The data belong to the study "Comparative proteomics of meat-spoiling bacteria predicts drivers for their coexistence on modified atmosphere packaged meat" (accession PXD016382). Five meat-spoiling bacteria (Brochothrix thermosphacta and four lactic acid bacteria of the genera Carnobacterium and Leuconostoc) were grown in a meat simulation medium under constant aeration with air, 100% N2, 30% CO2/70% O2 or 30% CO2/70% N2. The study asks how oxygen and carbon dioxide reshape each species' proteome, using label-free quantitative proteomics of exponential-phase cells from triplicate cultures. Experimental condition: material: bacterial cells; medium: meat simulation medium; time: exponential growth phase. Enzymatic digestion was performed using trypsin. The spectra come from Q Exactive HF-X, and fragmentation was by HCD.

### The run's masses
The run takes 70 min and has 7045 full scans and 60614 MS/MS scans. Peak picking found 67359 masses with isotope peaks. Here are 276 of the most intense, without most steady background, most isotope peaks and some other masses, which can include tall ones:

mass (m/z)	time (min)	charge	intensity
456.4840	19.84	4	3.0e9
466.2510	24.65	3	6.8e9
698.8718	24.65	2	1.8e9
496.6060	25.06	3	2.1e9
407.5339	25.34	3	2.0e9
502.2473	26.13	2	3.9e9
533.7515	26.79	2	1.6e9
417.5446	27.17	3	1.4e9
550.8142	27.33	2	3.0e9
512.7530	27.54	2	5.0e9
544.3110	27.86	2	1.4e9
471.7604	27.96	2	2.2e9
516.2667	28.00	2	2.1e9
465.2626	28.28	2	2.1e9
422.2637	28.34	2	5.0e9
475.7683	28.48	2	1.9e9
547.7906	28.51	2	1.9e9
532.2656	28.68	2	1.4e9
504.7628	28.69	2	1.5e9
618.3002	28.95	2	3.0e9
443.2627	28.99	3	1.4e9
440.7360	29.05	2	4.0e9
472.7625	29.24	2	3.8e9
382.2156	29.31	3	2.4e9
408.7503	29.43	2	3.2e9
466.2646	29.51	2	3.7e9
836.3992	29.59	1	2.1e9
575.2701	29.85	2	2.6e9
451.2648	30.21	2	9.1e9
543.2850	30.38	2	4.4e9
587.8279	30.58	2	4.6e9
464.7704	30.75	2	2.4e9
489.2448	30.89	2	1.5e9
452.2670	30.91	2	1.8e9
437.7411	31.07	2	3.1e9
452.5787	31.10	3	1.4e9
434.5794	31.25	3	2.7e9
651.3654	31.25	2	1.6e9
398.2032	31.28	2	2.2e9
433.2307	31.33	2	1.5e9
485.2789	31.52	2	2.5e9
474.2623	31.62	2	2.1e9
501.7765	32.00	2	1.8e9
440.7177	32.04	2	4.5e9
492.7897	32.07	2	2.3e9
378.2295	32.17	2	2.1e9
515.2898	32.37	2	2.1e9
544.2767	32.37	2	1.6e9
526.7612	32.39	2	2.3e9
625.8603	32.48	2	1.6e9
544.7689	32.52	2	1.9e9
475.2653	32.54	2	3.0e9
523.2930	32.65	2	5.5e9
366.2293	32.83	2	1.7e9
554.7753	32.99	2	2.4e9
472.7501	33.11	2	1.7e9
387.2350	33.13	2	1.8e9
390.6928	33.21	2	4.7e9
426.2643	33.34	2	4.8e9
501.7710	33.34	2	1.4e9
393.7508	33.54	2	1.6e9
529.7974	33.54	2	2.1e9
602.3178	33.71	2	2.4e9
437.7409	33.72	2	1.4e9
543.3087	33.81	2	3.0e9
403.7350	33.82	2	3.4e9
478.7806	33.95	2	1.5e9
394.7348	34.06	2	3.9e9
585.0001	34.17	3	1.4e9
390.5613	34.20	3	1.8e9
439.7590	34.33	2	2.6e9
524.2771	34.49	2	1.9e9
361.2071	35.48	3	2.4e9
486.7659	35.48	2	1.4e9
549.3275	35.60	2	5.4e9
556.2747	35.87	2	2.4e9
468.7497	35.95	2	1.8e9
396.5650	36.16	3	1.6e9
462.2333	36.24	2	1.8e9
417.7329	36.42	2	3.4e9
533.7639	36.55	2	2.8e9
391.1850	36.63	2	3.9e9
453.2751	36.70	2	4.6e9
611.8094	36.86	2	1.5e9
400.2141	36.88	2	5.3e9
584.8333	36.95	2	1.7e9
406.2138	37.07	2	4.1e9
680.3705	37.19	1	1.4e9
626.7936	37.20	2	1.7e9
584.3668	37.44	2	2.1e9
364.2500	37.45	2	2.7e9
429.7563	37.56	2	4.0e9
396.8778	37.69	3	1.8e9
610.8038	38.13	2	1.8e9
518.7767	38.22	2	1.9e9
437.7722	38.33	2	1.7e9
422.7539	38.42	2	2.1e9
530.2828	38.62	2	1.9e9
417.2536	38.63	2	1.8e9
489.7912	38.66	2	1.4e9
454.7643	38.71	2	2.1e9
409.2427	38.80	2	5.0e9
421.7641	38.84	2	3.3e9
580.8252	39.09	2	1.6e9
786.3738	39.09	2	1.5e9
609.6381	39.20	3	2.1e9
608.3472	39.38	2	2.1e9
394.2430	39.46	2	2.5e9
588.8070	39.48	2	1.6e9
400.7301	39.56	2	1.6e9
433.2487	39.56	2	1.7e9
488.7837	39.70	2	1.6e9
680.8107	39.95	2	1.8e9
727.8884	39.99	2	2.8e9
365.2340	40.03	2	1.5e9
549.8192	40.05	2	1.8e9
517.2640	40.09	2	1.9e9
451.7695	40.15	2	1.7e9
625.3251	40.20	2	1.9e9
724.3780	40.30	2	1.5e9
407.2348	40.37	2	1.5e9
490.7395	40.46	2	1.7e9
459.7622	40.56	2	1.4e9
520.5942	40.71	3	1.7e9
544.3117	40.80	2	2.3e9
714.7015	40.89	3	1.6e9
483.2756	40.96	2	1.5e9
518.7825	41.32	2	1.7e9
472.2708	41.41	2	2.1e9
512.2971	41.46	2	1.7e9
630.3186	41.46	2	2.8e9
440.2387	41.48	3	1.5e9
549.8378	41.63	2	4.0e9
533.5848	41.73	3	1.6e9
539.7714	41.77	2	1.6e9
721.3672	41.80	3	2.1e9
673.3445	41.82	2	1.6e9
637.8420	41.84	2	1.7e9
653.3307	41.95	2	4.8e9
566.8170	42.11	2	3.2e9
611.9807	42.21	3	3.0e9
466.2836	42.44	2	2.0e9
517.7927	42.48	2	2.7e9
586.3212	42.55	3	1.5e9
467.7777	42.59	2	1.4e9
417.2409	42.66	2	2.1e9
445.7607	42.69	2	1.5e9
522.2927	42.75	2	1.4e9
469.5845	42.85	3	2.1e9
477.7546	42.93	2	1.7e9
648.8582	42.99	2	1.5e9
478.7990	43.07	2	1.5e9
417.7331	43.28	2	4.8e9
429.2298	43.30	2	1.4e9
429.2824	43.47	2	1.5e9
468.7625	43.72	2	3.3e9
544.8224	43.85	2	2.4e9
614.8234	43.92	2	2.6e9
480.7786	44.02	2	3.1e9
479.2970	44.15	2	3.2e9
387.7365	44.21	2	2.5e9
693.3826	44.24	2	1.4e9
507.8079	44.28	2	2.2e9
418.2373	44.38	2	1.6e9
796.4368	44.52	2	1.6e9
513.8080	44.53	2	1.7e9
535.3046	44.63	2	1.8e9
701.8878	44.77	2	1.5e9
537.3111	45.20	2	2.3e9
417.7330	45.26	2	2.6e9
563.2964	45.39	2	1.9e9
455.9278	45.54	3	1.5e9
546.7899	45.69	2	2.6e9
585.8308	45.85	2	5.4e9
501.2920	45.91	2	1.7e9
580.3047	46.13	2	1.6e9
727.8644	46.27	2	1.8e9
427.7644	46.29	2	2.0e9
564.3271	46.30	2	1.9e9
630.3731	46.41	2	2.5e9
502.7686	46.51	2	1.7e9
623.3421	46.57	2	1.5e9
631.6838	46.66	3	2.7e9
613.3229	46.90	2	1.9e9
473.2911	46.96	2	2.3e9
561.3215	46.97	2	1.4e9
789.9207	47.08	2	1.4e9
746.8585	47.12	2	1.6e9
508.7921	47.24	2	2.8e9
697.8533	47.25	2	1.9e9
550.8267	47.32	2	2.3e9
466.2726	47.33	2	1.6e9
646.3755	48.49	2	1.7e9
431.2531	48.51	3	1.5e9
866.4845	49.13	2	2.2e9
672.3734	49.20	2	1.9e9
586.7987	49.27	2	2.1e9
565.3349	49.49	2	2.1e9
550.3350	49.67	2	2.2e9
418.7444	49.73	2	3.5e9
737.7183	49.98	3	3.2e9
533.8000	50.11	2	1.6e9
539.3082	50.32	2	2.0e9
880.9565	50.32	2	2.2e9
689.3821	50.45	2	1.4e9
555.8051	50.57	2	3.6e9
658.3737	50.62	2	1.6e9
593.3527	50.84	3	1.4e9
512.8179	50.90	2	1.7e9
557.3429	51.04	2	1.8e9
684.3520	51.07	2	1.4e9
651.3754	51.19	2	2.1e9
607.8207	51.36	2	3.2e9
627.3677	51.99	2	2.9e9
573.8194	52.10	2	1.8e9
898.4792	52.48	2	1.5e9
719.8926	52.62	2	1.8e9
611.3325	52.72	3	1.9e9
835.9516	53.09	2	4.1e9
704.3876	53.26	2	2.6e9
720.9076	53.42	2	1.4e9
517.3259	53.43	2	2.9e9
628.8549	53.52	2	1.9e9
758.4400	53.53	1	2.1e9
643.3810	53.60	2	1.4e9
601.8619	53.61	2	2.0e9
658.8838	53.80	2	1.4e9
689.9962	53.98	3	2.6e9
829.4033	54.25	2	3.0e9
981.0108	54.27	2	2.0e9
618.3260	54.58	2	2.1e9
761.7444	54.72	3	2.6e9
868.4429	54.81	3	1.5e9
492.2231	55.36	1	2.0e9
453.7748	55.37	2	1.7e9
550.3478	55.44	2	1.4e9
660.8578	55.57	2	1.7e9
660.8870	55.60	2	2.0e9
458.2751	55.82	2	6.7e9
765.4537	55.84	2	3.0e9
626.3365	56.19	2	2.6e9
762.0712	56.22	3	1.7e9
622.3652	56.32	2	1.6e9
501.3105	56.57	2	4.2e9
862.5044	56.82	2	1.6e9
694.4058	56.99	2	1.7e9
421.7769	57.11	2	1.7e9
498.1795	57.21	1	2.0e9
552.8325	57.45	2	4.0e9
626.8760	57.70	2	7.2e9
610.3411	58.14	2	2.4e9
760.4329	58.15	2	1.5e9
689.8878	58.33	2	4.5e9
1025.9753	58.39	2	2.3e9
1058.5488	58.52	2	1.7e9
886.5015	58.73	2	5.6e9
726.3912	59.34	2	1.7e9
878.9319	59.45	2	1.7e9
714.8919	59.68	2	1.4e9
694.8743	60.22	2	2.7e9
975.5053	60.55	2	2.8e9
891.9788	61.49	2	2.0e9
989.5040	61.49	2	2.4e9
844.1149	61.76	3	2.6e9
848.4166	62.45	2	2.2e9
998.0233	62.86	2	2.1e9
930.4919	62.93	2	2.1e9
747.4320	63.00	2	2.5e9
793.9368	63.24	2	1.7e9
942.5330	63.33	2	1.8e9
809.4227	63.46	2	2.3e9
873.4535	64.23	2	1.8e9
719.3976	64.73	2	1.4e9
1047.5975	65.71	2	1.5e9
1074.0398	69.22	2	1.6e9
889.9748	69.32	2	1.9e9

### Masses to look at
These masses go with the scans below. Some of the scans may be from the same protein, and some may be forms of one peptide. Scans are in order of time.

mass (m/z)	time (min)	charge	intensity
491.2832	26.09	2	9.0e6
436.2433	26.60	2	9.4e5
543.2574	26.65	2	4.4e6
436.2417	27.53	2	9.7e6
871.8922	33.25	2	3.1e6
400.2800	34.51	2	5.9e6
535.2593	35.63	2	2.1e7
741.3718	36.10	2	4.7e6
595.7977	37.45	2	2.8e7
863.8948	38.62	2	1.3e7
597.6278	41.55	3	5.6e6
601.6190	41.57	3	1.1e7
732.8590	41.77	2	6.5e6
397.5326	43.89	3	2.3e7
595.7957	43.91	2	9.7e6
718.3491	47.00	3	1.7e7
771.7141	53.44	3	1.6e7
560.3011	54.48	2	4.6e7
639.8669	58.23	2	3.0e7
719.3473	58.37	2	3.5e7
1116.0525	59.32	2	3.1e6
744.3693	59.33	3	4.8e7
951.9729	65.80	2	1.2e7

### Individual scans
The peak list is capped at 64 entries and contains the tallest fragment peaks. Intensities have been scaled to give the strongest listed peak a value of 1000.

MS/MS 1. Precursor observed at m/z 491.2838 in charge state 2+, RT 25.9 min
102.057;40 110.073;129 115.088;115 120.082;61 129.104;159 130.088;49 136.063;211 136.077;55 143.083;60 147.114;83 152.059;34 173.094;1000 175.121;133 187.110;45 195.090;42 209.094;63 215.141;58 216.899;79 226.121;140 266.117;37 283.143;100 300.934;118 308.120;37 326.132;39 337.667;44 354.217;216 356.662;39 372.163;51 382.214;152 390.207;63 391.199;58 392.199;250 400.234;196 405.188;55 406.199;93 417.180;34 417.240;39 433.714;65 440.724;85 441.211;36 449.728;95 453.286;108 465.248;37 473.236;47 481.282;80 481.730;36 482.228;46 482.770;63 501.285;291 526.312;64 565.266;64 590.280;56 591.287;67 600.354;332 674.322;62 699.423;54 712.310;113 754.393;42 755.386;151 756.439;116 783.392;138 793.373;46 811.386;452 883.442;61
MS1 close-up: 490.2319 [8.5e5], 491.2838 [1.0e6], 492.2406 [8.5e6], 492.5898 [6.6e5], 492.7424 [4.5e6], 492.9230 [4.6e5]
Interpreted peaks: 175.121 y1, 400.234 y3, 501.285 y4, 600.354 y5, 699.423 y6, 756.439 y7, 226.121 b2, 283.143 b3, 382.214 b4, 481.282 b5, 209.094 b2-NH3, 266.117 b3-NH3, 354.217 a4, 453.286 a5, 482.770 prec-NH3^2+
First choice: KN(-nh3)GVVTPQR [favoured, 75%]

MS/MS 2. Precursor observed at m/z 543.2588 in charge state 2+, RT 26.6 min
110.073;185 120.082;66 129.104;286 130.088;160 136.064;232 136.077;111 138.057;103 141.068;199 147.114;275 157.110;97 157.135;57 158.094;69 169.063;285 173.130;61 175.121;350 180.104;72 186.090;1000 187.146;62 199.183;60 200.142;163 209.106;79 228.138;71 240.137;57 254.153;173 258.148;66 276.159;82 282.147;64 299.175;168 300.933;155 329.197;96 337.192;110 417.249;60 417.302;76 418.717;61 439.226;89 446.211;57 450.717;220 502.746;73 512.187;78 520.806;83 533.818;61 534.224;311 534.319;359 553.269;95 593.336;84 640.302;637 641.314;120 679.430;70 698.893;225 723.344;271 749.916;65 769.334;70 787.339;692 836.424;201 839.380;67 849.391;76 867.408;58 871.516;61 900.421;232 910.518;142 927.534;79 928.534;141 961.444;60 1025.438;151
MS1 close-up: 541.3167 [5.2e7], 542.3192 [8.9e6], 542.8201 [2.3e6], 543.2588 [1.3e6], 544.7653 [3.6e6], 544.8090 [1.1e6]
Interpreted peaks: 147.114 y1, 276.159 y2, 439.226 y3, 553.269 y4, 640.302 y5, 787.339 y6, 900.421 y7, 450.717 y7^2+, 186.090 b2, 299.175 b3, 446.211 b4, 129.104 y1-H2O, 130.088 y1-NH3, 258.148 y2-H2O, 723.344 y6-CH4SO, 769.334 y6-H2O, 836.424 y7-CH4SO, 418.717 y7-CH4SO^2+, 169.063 b2-NH3, 282.147 b3-NH3, 158.094 a2, 200.142 internal-NI-CO, 228.138 internal-NI, 512.187 internal-M(ox)SNY, 136.077 imm. Y
First choice: ANIM(ox)SNYEK [secure, 99%]

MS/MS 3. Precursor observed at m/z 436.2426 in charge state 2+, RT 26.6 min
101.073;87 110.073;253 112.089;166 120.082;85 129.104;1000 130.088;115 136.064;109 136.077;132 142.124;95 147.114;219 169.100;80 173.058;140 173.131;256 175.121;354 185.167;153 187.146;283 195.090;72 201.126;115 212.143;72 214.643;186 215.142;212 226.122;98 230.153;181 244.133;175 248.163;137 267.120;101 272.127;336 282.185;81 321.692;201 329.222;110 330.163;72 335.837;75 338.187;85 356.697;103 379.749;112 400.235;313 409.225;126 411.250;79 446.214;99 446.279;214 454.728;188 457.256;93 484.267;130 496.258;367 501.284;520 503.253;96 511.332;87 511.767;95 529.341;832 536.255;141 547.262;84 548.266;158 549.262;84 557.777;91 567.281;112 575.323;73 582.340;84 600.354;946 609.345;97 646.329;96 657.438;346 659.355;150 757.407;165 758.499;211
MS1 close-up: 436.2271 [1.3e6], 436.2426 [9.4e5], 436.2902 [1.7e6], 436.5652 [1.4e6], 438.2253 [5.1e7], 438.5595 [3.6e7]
Interpreted peaks: 175.121 y1, 400.235 y3, 501.284 y4, 600.354 y5, 173.058 b2, 272.127 b3, 582.340 y5-H2O, 244.133 a3, 101.073 imm. Q, 112.089 imm. R-NH3
First choice: N(deam)GVVTPQR [secure, 98%]

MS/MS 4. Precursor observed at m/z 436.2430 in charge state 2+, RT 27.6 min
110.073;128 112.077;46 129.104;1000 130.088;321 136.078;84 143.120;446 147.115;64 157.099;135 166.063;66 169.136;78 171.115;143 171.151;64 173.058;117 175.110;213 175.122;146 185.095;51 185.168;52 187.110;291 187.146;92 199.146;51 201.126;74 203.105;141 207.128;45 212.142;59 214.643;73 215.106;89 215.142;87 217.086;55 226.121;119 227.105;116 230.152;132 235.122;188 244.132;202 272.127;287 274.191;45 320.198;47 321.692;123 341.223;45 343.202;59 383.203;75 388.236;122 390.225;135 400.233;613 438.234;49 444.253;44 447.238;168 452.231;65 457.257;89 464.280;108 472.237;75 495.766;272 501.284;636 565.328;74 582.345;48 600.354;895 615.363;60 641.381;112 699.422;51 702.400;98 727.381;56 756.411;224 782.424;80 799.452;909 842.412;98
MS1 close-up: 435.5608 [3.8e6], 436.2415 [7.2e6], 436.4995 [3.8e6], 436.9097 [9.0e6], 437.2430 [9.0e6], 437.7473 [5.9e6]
Same precursor as scan 3. Recurring here: scan 3's b2, b3, y1, y3, y4 and y5.
Interpreted peaks: 175.122 y1, 400.233 y3, 501.284 y4, 600.354 y5, 699.422 y6, 173.058 b2, 272.127 b3, 383.203 y3-NH3, 582.345 y5-H2O, 244.132 a3
First choice: N(deam)GVVTPQR [secure, 98%]

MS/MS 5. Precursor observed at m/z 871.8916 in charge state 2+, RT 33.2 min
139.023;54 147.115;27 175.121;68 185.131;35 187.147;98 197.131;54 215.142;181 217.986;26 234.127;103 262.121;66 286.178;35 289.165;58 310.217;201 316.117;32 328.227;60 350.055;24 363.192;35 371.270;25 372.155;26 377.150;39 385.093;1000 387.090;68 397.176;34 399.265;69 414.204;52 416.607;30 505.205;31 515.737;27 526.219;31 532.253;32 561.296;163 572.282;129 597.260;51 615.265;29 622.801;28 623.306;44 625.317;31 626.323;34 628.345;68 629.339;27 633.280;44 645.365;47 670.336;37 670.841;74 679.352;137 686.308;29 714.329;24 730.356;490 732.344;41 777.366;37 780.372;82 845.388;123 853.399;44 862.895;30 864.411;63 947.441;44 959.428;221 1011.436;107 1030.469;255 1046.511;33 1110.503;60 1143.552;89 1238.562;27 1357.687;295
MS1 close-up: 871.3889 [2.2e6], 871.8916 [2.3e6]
Interpreted peaks: 147.115 y1, 363.192 y3, 561.296 y5, 777.366 y7, 864.411 y8, 1011.436 y9, 1110.503 y10, 1238.562 y11, 262.121 b2, 377.150 b3, 505.205 b4, 633.280 b5, 732.344 b6, 947.441 y9-CH4SO, 1046.511 y10-CH4SO, 615.265 b5-H2O, 714.329 b6-H2O, 234.127 a2, 862.895 prec-H2O^2+
First choice: NFDQQVM(ox)SSEPTSEK [probable, 90%]

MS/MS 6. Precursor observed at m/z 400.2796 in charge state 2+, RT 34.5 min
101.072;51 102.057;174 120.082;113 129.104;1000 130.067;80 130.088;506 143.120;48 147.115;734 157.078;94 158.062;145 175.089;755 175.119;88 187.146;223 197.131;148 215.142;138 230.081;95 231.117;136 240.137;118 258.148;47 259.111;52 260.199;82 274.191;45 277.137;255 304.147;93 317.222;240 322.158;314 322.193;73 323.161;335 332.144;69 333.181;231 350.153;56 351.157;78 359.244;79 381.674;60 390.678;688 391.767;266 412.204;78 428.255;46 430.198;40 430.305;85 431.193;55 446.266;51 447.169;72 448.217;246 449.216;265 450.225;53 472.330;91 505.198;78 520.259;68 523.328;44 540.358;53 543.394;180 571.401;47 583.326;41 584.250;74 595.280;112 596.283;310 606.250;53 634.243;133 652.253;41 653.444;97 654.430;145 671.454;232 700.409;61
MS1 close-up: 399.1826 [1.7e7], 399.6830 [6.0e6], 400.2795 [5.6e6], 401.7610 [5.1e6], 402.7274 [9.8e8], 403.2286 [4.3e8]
Interpreted peaks: 147.115 y1, 260.199 y2, 317.222 y3, 430.305 y4, 543.394 y5, 671.454 y6, 540.358 b5, 653.444 b6, 129.104 y1-H2O, 130.088 y1-NH3, 654.430 y6-NH3, 240.137 b2-NH3, 523.328 b5-NH3, 391.767 prec-NH3^2+, 101.072 imm. Q
First choice: KQLLGLK [secure, 98%]

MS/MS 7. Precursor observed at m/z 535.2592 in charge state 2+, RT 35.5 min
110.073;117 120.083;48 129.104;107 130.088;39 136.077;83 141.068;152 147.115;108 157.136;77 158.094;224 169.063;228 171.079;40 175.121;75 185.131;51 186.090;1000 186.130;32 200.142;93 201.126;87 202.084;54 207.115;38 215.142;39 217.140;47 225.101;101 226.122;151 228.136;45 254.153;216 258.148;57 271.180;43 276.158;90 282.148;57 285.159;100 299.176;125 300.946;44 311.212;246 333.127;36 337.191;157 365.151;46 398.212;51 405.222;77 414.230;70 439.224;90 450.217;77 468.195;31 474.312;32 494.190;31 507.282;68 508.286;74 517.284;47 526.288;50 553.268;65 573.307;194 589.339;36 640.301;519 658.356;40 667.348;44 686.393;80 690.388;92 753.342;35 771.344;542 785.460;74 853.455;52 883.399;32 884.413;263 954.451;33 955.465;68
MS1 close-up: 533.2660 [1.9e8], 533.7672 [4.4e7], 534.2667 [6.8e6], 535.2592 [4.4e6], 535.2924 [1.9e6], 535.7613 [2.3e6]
Against scan 2, this peptide measures about 16.00 Da lighter. Recurring here: scan 2's b2, b3, y1, y2, y3, y4 and y5. Shifted by that mass: that scan's y6 to 771.344.
Interpreted peaks: 147.115 y1, 276.158 y2, 439.224 y3, 553.268 y4, 640.301 y5, 771.344 y6, 186.090 b2, 299.176 b3, 129.104 y1-H2O, 130.088 y1-NH3, 258.148 y2-H2O, 169.063 b2-NH3, 282.148 b3-NH3, 158.094 a2, 271.180 a3, 200.142 internal-NI-CO, 202.084 internal-SN, 228.136 internal-NI, 333.127 internal-MSN, 365.151 internal-SNY, 136.077 imm. Y
First choice: ANIMSNYEK [secure, 99%]

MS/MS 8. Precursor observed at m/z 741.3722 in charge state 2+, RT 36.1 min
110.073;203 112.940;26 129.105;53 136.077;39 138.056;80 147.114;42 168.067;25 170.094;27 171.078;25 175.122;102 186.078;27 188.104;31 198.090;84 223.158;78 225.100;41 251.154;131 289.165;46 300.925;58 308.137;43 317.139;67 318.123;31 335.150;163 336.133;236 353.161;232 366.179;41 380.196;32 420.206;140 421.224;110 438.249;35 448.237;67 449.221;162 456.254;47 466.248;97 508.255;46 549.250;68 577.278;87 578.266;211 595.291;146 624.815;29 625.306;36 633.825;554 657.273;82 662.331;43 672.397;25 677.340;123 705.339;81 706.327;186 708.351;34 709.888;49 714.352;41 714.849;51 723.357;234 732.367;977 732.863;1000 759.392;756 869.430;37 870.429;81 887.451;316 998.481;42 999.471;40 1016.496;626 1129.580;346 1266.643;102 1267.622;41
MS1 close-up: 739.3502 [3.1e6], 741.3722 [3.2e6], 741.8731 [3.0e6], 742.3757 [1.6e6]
Interpreted peaks: 175.122 y1, 289.165 y2, 420.206 y3, 549.250 y4, 662.331 y5, 759.392 y6, 380.196 y6^2+, 887.451 y7, 1016.496 y8, 1129.580 y9, 1266.643 y10, 633.825 y10^2+, 677.340 y11^2+, 353.161 b3, 466.248 b4, 595.291 b5, 723.357 b6, 869.430 y7-H2O, 870.429 y7-NH3, 998.481 y8-H2O, 999.471 y8-NH3, 624.815 y10-H2O^2+, 625.306 y10-NH3^2+, 198.090 b2-H2O, 335.150 b3-H2O, 336.133 b3-NH3, 448.237 b4-H2O, 449.221 b4-NH3, 577.278 b5-H2O, 578.266 b5-NH3, 705.339 b6-H2O, 706.327 b6-NH3, 188.104 a2, 438.249 a4, 732.367 prec-H2O^2+, 732.863 prec-NH3^2+, 223.158 internal-HL-CO, 225.100 internal-SH, 251.154 internal-HL, 508.255 internal-HLEQ, 110.073 imm. H
First choice: QSHLEQPLEMNR [secure, 99%]

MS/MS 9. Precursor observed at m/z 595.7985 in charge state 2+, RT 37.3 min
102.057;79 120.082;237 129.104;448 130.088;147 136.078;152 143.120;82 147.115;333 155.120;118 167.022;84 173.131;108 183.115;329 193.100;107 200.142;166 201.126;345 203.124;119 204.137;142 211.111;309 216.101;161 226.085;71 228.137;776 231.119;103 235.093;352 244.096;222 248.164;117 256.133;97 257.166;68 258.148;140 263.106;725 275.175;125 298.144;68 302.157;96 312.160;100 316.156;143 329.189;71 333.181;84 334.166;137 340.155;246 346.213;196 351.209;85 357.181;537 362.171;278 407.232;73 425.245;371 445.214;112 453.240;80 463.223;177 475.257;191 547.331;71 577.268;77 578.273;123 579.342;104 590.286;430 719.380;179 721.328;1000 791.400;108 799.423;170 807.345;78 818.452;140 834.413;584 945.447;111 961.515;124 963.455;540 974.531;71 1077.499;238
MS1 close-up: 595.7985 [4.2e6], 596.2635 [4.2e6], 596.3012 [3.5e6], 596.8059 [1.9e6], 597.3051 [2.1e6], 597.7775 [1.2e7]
Interpreted peaks: 147.115 y1, 275.175 y2, 346.213 y3, 475.257 y4, 590.286 y5, 721.328 y6, 834.413 y7, 963.455 y8, 1077.499 y9, 228.137 b2, 357.181 b3, 129.104 y1-H2O, 130.088 y1-NH3, 257.166 y2-H2O, 258.148 y2-NH3, 945.447 y8-H2O, 211.111 b2-NH3, 340.155 b3-NH3, 453.240 b4-NH3, 200.142 a2, 329.189 a3, 216.101 internal-NE-CO, 226.085 internal-NE-H2O, 244.096 internal-NE, 102.057 imm. E
First choice: LNELMDEAQK [secure, 99%]

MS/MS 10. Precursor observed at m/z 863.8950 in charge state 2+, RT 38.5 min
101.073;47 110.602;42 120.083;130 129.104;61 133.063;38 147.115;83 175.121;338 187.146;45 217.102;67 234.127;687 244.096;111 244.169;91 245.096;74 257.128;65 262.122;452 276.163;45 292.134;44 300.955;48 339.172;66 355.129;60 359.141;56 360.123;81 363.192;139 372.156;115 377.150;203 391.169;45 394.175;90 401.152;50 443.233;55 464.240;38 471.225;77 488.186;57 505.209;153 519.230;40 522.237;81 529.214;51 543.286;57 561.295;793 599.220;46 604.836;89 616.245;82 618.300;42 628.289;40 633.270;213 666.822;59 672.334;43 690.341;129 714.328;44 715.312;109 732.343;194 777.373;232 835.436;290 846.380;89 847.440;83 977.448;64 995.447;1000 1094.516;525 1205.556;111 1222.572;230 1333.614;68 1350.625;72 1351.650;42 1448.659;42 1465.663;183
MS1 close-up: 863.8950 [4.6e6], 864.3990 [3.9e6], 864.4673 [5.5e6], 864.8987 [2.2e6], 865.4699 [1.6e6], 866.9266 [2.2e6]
Relative to scan 5, this peptide measures about 15.99 Da lighter. Shared peaks include that scan's b3, b4, b5, b6, y1, y3, y5 and y7. Moved by the same mass: scan 5's y9 to 995.447, y10 to 1094.516, y11 to 1222.572.
Interpreted peaks: 147.115 y1, 363.192 y3, 464.240 y4, 561.295 y5, 690.341 y6, 777.373 y7, 995.447 y9, 1094.516 y10, 1222.572 y11, 1350.625 y12, 1465.663 y13, 262.122 b2, 377.150 b3, 505.209 b4, 633.270 b5, 732.343 b6, 129.104 y1-H2O, 543.286 y5-H2O, 672.334 y6-H2O, 1205.556 y11-NH3, 1333.614 y12-NH3, 666.822 y12-H2O^2+, 245.096 b2-NH3, 359.141 b3-H2O, 360.123 b3-NH3, 488.186 b4-NH3, 616.245 b5-NH3, 714.328 b6-H2O, 715.312 b6-NH3, 234.127 a2, 244.096 internal-DQ, 257.128 internal-QQ, 372.156 internal-DQQ, 391.169 internal-FDQ, 471.225 internal-DQQV, 101.073 imm. Q, 120.083 imm. F
First choice: NFDQQVMSSEPTSEK [secure, 99%]

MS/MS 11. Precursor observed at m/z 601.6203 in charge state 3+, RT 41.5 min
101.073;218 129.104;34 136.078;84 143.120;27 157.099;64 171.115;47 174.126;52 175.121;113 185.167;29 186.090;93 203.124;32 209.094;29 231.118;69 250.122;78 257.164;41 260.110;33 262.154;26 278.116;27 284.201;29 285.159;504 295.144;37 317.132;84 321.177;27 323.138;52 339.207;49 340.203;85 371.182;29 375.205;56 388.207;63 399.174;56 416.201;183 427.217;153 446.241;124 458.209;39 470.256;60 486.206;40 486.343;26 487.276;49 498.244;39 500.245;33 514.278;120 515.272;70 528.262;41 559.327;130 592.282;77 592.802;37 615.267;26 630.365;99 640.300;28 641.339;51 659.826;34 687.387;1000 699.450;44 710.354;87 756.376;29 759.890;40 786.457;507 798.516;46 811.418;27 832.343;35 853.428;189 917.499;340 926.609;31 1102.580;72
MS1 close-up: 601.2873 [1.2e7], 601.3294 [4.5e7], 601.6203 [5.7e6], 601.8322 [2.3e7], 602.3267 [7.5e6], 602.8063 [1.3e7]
Interpreted peaks: 175.121 y1, 262.154 y2, 528.262 y4, 641.339 y5, 321.177 y5^2+, 756.376 y6, 853.428 y7, 427.217 y7^2+, 209.094 b2-NH3, 323.138 b4-NH3, 486.206 b5-NH3, 832.343 b8-H2O, 101.073 a1, 136.078 imm. Y
First choice: QPGGYMESVPDLHESR via the M+1 peak [probable, 90%]

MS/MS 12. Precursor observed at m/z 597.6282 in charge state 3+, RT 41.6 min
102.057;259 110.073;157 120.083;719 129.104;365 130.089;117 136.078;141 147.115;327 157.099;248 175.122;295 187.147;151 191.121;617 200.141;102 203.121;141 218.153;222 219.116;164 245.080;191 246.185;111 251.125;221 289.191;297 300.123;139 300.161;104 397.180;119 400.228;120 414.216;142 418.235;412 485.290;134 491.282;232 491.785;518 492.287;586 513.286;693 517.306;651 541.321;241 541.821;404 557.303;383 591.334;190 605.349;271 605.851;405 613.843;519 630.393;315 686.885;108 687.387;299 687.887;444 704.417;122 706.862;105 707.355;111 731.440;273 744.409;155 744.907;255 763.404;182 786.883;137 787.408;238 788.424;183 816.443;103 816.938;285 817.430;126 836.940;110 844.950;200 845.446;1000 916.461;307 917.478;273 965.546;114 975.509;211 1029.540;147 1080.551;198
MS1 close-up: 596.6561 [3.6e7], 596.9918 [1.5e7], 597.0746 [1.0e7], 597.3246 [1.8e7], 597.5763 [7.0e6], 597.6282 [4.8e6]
Interpreted peaks: 147.115 y1, 787.408 y7, 916.461 y8, 1029.540 y9, 786.883 y13^2+, 219.116 b2, 129.104 y1-H2O, 130.089 y1-NH3, 191.121 a2, 102.057 imm. E, 120.083 imm. F
First choice: AFENNWIESENRPGK [probable, 90%]
Probable co-eluting peptide: IPGSHVIIHSANPSDETLVEAAK, 4+, precursor 597.07. Ions: 218.153 y2, 289.191 y3, 418.235 y4, 517.306 y5, 591.334 b6, 630.393 y6, 704.417 b7, 731.440 y7, 975.509 y9

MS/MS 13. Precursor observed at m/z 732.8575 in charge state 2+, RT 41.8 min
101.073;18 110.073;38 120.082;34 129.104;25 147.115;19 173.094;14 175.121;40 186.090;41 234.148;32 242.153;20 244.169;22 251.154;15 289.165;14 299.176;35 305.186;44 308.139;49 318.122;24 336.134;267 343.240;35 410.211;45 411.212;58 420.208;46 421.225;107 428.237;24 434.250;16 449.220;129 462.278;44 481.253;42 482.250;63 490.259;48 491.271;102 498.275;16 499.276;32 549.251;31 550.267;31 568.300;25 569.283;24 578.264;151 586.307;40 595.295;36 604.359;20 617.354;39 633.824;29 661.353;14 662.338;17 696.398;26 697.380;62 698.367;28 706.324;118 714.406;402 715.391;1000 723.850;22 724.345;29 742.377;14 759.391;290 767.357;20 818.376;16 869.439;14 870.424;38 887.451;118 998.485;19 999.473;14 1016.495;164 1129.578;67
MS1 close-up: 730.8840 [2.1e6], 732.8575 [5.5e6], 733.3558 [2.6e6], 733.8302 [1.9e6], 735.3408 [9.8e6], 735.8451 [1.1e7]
Against scan 8, this peptide measures about 17.03 Da lighter. The peaks in common include that scan's y3, y4, y5, y6, y7, y8, y9 and y10^2+. Shifted by that mass: scan 8's b3 to 336.134, b4 to 449.220, b5 to 578.264, b6 to 706.324.
Interpreted peaks: 175.121 y1, 289.165 y2, 420.208 y3, 549.251 y4, 662.338 y5, 759.391 y6, 887.451 y7, 1016.495 y8, 1129.578 y9, 633.824 y10^2+, 336.134 b3, 449.220 b4, 578.264 b5, 706.324 b6, 869.439 y7-H2O, 870.424 y7-NH3, 998.485 y8-H2O, 999.473 y8-NH3, 318.122 b3-H2O, 308.139 a3, 421.225 a4, 550.267 a5, 723.850 prec-H2O^2+, 724.345 prec-NH3^2+, 101.073 imm. Q, 110.073 imm. H
First choice: (pyro)-QSHLEQPLEMNR [secure, 99%]

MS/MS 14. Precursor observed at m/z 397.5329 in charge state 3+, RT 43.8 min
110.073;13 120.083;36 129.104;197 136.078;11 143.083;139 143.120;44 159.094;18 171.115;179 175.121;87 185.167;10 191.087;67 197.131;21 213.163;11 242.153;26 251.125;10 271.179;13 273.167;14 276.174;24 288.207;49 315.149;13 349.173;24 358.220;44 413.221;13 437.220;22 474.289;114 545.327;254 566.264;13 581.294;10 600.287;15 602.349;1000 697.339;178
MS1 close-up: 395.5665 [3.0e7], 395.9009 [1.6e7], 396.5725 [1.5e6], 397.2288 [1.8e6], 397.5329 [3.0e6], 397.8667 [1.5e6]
Interpreted peaks: 175.121 y1, 437.220 y3, 600.287 y4, 697.339 y5, 349.173 y5^2+, 413.221 y6^2+, 191.087 a2, 120.083 imm. F, 136.078 imm. Y
First choice: SMFKPYFDR [secure, 99%]

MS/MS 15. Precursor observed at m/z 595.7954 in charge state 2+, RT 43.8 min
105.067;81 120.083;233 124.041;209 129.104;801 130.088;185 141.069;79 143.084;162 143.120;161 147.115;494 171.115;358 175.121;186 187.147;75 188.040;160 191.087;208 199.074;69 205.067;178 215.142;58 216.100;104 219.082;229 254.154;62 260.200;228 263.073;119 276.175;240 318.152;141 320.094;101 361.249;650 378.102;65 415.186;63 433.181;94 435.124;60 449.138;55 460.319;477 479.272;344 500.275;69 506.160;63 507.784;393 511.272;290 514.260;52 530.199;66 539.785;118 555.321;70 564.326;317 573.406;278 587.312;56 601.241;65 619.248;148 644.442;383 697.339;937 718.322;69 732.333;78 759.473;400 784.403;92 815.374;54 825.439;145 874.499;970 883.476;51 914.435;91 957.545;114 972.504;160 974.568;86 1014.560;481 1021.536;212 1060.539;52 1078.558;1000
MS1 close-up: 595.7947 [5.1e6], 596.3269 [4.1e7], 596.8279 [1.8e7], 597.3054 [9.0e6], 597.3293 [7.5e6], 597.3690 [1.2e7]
Interpreted peaks: 175.121 y1, 697.339 y5, 825.439 y6, 972.504 y7, 219.082 b2, 191.087 a2, 120.083 imm. F
First choice: SMFKPYFDR [probable, 90%]
Probable co-eluting peptide: IGM(ox)DDAIVTIK, 2+, precursor 596.33. Ions: 147.115 y1, 171.115 b2, 260.200 y2, 318.152 b3, 361.249 y3, 433.181 b4, 460.319 y4, 573.406 y5, 619.248 b6, 644.442 y6, 732.333 b7, 759.473 y7, 874.499 y8, 1021.536 y9, 1078.558 y10

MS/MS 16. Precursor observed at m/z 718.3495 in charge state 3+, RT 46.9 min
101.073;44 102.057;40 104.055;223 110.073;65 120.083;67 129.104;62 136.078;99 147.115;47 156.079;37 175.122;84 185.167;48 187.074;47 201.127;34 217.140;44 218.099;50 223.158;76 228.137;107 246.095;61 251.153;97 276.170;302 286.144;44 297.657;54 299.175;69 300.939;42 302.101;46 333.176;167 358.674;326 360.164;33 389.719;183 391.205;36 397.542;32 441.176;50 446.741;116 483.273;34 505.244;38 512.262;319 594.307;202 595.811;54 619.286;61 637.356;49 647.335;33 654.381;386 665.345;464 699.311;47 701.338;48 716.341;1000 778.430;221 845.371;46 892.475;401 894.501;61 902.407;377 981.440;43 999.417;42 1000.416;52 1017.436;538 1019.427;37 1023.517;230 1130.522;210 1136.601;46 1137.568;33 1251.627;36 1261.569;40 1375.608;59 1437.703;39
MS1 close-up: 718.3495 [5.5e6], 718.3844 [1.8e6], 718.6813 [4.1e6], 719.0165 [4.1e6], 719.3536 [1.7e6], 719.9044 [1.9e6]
Interpreted peaks: 175.122 y1, 276.170 y2, 505.244 y4, 619.286 y5, 716.341 y6, 358.674 y6^2+, 902.407 y8, 1017.436 y9, 1130.522 y10, 1261.569 y11, 1375.608 y12, 251.153 b2, 594.307 b6, 297.657 b6^2+, 665.345 b7, 333.176 b7^2+, 778.430 b8, 389.719 b8^2+, 892.475 b9, 446.741 b9^2+, 1023.517 b10, 512.262 b10^2+, 1136.601 b11, 1251.627 b12, 1437.703 b14, 699.311 y6-NH3, 999.417 y9-H2O, 1000.416 y9-NH3, 647.335 b7-H2O, 981.440 b19-NH3^2+, 223.158 a2, 187.074 internal-GE, 201.127 internal-IS, 218.099 internal-NM-CO, 228.137 internal-LN, 246.095 internal-NM, 286.144 internal-LDG, 299.175 internal-ALN, 302.101 internal-DGE, 360.164 internal-MLD, 441.176 internal-PNND, 101.073 imm. Q, 102.057 imm. E, 104.055 imm. M, 110.073 imm. H
First choice: HISAGQALNMLDGEPNNDTR [secure, 99%]

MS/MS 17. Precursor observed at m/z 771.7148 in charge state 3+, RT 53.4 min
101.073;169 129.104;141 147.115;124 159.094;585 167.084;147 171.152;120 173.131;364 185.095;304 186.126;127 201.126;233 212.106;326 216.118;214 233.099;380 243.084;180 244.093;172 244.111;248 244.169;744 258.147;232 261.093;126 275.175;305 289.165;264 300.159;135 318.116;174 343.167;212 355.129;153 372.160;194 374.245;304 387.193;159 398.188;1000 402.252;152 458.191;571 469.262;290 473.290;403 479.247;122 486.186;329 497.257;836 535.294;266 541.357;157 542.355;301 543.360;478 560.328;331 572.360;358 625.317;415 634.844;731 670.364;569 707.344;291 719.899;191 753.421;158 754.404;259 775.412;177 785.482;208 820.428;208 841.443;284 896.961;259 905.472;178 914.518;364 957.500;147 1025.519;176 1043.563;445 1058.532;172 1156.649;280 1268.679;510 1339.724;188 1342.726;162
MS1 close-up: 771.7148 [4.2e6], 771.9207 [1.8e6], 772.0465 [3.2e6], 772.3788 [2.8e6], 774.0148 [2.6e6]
Interpreted peaks: 147.115 y1, 244.169 y2, 535.294 y4, 707.344 y6, 820.428 y7, 957.500 y8, 479.247 y8^2+, 1058.532 y9, 1268.679 y11, 634.844 y11^2+, 1339.724 y12, 670.364 y12^2+, 719.899 y13^2+, 841.443 y15^2+, 905.472 y16^2+, 261.093 b2, 318.116 b3, 129.104 y1-H2O, 775.412 y14-NH3^2+, 896.961 y16-NH3^2+, 243.084 b2-H2O, 486.186 b4-H2O, 233.099 a2, 343.167 internal-DQV, 101.073 imm. Q, 159.094 imm. W
First choice: EMGWQDQVAPLTHIGDYQPK [secure, 99%]
Probable co-eluting peptide: SLGELEENVVAINR, 2+, precursor 771.92. Ions: 201.126 b2, 258.147 b3, 289.165 y2, 387.193 b4, 402.252 y3, 473.290 y4, 572.360 y5, 914.518 y8, 1043.563 y9, 1156.649 y10

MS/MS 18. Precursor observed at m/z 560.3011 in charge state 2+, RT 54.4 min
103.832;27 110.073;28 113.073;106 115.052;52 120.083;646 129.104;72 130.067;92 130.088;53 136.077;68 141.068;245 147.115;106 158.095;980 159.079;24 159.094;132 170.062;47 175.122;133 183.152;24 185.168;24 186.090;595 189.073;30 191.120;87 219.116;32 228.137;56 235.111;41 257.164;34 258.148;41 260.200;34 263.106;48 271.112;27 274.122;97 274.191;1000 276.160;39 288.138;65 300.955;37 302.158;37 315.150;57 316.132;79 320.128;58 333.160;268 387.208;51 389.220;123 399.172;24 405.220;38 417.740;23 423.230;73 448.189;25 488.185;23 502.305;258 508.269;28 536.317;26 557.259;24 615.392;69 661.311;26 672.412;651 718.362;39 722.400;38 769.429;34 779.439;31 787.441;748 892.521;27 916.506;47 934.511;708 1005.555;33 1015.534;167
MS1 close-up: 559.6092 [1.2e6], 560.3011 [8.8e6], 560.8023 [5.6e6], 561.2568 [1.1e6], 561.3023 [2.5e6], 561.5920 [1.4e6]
Interpreted peaks: 175.122 y1, 274.191 y2, 389.220 y3, 502.305 y4, 615.392 y5, 672.412 y6, 787.441 y7, 934.511 y8, 1005.555 y9, 186.090 b2, 333.160 b3, 448.189 b4, 257.164 y2-NH3, 769.429 y7-H2O, 916.506 y8-H2O, 315.150 b3-H2O, 316.132 b3-NH3, 488.185 b5-NH3, 158.095 a2, 191.120 internal-AF-CO, 219.116 internal-AF, 235.111 internal-FD-CO, 263.106 internal-FD, 320.128 internal-FDG, 120.083 imm. F
First choice: NAFDGILDVR [secure, 99%]

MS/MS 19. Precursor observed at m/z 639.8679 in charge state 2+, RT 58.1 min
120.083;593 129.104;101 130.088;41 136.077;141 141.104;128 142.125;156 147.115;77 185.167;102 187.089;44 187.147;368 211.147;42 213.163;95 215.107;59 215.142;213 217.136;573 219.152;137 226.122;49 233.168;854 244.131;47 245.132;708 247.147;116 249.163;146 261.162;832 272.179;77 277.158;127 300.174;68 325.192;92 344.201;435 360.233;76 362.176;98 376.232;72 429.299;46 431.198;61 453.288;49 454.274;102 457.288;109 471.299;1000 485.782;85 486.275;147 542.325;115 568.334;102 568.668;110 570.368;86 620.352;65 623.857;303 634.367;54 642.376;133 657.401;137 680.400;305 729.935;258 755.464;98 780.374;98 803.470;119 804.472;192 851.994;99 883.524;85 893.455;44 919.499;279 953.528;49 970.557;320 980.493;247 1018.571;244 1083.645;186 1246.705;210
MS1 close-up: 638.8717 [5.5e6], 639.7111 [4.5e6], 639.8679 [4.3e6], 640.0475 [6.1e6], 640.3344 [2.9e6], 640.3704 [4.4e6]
Interpreted peaks: 147.115 y1, 471.299 y4, 570.368 y5, 657.401 y6, 804.472 y7, 919.499 y8, 261.162 b2, 360.233 b3, 1018.571 b9, 129.104 y1-H2O, 130.088 y1-NH3, 244.131 y2-NH3, 453.288 y4-H2O, 454.274 y4-NH3, 233.168 a2, 325.192 internal-PLN, 362.176 internal-FVD, 120.083 imm. F
First choice: LFVDFSVPLNK [secure, 99%]

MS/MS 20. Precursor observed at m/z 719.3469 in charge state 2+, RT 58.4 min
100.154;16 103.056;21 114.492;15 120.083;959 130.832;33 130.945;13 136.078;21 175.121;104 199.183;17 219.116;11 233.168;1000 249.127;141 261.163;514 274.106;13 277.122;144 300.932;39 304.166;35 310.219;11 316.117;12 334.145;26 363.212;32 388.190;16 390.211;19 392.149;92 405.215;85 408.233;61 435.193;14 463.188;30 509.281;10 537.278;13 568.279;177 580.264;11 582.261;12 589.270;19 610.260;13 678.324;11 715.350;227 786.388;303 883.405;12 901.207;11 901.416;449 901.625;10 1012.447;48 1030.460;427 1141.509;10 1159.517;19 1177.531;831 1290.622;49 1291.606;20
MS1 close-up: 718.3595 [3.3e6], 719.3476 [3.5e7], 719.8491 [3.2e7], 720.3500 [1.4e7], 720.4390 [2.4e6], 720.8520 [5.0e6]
Interpreted peaks: 175.121 y1, 304.166 y2, 405.215 y3, 568.279 y4, 715.350 y5, 786.388 y6, 901.416 y7, 1030.460 y8, 1177.531 y9, 589.270 y9^2+, 1290.622 y10, 261.163 b2, 408.233 b3, 537.278 b4, 388.190 y3-NH3, 883.405 y7-H2O, 1012.447 y8-H2O, 1159.517 y9-H2O, 580.264 y9-H2O^2+, 233.168 a2, 509.281 a4, 219.116 internal-AF, 249.127 internal-FE-CO, 277.122 internal-FE, 316.117 internal-EDA, 334.145 internal-DAF, 392.149 internal-FED, 463.188 internal-FEDA, 120.083 imm. F, 136.078 imm. Y
First choice: FLFEDAFYTER [secure, 99%]

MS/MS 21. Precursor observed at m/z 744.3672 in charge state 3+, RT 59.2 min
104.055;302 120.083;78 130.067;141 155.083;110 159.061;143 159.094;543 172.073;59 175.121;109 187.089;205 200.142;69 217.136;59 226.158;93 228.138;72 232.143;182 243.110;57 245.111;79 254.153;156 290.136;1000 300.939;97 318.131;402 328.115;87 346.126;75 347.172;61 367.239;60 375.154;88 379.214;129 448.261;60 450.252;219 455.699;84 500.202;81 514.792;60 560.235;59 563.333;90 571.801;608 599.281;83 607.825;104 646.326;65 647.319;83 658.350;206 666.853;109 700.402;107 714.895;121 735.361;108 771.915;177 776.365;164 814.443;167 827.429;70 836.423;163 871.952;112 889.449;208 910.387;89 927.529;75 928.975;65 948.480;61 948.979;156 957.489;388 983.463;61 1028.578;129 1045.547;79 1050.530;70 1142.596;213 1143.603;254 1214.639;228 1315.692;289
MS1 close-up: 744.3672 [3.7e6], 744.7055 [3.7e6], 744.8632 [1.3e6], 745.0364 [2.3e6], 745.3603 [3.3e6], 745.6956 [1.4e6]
Interpreted peaks: 175.121 y1, 379.214 y3, 450.252 y4, 563.333 y5, 700.402 y6, 814.443 y7, 927.529 y8, 1028.578 y9, 514.792 y9^2+, 1143.603 y10, 1214.639 y11, 607.825 y11^2+, 1315.692 y12, 658.350 y12^2+, 714.895 y13^2+, 771.915 y14^2+, 871.952 y16^2+, 928.975 y17^2+, 957.489 y18^2+, 1050.530 y19^2+, 318.131 b2, 375.154 b3, 560.235 b5, 827.429 y15-H2O^2+, 948.480 y18-H2O^2+, 948.979 y18-NH3^2+, 290.136 a2, 172.073 internal-GN, 200.142 internal-NL-CO, 228.138 internal-NL, 243.110 internal-GNA, 104.055 imm. M, 120.083 imm. F, 159.094 imm. W
First choice: MWGNAENLTADTLNHLAGFR [secure, 99%]

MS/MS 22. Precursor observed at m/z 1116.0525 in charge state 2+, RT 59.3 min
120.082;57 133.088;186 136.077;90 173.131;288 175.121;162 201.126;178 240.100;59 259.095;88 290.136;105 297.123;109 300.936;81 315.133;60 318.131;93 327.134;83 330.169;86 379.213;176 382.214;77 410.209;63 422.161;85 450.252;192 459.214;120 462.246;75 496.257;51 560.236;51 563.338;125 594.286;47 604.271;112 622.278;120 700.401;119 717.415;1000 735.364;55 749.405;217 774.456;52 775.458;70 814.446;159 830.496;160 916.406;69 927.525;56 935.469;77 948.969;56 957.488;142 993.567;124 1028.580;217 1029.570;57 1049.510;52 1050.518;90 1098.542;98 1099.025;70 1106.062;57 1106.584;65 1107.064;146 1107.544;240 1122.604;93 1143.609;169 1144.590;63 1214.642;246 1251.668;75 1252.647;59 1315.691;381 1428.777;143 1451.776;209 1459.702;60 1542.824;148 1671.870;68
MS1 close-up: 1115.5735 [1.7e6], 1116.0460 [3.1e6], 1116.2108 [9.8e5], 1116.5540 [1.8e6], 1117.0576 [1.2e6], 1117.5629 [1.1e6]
The same neutral mass as scan 21, at another charge and at about the same time. The peaks in common include that scan's y7, y8, y9, y10, y11, y12, y18^2+ and y19^2+.
Interpreted peaks: 175.121 y1, 379.213 y3, 450.252 y4, 563.338 y5, 700.401 y6, 814.446 y7, 927.525 y8, 1028.580 y9, 1143.609 y10, 1214.642 y11, 1315.691 y12, 1428.777 y13, 1542.824 y14, 1671.870 y15, 957.488 y18^2+, 1050.518 y19^2+, 318.131 b2, 560.236 b5, 916.406 b8, 948.969 y18-NH3^2+, 290.136 a2, 1107.544 prec-NH3^2+, 297.123 internal-NAE-H2O, 315.133 internal-NAE, 330.169 internal-DTL, 120.082 imm. F
First choice: MWGNAENLTADTLNHLAGFR [secure, 99%]

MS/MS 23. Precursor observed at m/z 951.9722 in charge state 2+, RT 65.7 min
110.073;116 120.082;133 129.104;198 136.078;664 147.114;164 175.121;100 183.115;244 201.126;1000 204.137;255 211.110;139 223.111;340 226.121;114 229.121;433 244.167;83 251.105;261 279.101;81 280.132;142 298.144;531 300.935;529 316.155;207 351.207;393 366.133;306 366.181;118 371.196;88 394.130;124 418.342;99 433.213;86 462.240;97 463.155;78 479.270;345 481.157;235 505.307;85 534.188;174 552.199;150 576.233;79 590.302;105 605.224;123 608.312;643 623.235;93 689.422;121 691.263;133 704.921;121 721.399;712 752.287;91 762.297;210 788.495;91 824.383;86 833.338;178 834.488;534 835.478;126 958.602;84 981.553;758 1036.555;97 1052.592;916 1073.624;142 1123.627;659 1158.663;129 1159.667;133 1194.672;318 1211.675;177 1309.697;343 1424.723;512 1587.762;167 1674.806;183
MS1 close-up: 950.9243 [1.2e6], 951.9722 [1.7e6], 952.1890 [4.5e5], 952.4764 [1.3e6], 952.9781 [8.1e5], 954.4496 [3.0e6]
Interpreted peaks: 147.114 y1, 204.137 y2, 351.207 y3, 479.270 y4, 608.312 y5, 721.399 y6, 834.488 y7, 981.553 y8, 1052.592 y9, 1123.627 y10, 1194.672 y11, 1309.697 y12, 1424.723 y13, 1674.806 y15, 229.121 b2, 316.155 b3, 129.104 y1-H2O, 462.240 y4-NH3, 590.302 y5-H2O, 211.110 b2-H2O, 298.144 b3-H2O, 576.233 b5-H2O, 691.263 b6-H2O, 762.297 b7-H2O, 833.338 b8-H2O, 201.126 a2, 223.111 internal-SY-CO, 251.105 internal-SY, 279.101 internal-YD, 366.133 internal-SYD, 371.196 internal-IEQ, 394.130 internal-YDD, 120.082 imm. F, 136.078 imm. Y
First choice: EVSYDDAAAFIIEQFGK [secure, 99%]

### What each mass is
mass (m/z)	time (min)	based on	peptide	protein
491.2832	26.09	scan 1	KN(-nh3)GVVTPQR (uncertain)	M3 family oligoendopeptidase (A0A9Q3SW36), if the peptide is right
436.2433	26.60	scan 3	N(deam)GVVTPQR	M3 family oligoendopeptidase (A0A9Q3SW36)
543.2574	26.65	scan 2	ANIM(ox)SNYEK	M3 family oligoendopeptidase (A0A9Q3SW36)
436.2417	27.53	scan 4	N(deam)GVVTPQR	M3 family oligoendopeptidase (A0A9Q3SW36)
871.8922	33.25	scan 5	NFDQQVM(ox)SSEPTSEK	M3 family oligoendopeptidase (A0A9Q3SW36)
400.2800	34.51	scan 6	KQLLGLK	M3 family oligoendopeptidase (A0A9Q3SW36)
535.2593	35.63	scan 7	ANIMSNYEK	M3 family oligoendopeptidase (A0A9Q3SW36)
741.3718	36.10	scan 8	QSHLEQPLEMNR	M3 family oligoendopeptidase (A0A9Q3SW36)
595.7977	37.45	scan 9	LNELMDEAQK	M3 family oligoendopeptidase (A0A9Q3SW36) (or a close relative)
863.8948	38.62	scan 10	NFDQQVMSSEPTSEK	M3 family oligoendopeptidase (A0A9Q3SW36)
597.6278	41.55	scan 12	AFENNWIESENRPGK	M3 family oligoendopeptidase (A0A9Q3SW36)
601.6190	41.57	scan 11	QPGGYMESVPDLHESR via the M+1 peak	M3 family oligoendopeptidase (A0A9Q3SW36)
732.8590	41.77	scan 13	(pyro)-QSHLEQPLEMNR	M3 family oligoendopeptidase (A0A9Q3SW36)
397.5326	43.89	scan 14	SMFKPYFDR	M3 family oligoendopeptidase (A0A9Q3SW36)
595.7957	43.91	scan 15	SMFKPYFDR	M3 family oligoendopeptidase (A0A9Q3SW36)
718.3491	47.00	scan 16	HISAGQALNMLDGEPNNDTR	M3 family oligoendopeptidase (A0A9Q3SW36)
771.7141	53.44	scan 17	EMGWQDQVAPLTHIGDYQPK	M3 family oligoendopeptidase (A0A9Q3SW36)
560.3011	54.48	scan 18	NAFDGILDVR	M3 family oligoendopeptidase (A0A9Q3SW36)
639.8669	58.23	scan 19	LFVDFSVPLNK	M3 family oligoendopeptidase (A0A9Q3SW36)
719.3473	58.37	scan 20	FLFEDAFYTER	M3 family oligoendopeptidase (A0A9Q3SW36)
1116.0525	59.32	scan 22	MWGNAENLTADTLNHLAGFR	M3 family oligoendopeptidase (A0A9Q3SW36)
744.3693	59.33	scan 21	MWGNAENLTADTLNHLAGFR	M3 family oligoendopeptidase (A0A9Q3SW36)
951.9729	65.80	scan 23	EVSYDDAAAFIIEQFGK	M3 family oligoendopeptidase (A0A9Q3SW36)

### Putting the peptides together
- Scans 2, 3, 4, 5, 6, 7, 8, 9, 10, 11, 12, 13, 14, 15, 16, 17, 18, 19, 20, 21, 22 and 23: 16 peptides of M3 family oligoendopeptidase (C122C_0858, A0A9Q3SW36). These scans cover residues 35-49, 94-104, 188-236, 246-257, 275-283, 285-328, 340-370, 460-470 and 472-499 of its 599 residues. 1 of the peptides could also come from a close relative. Scan 1 may belong here too.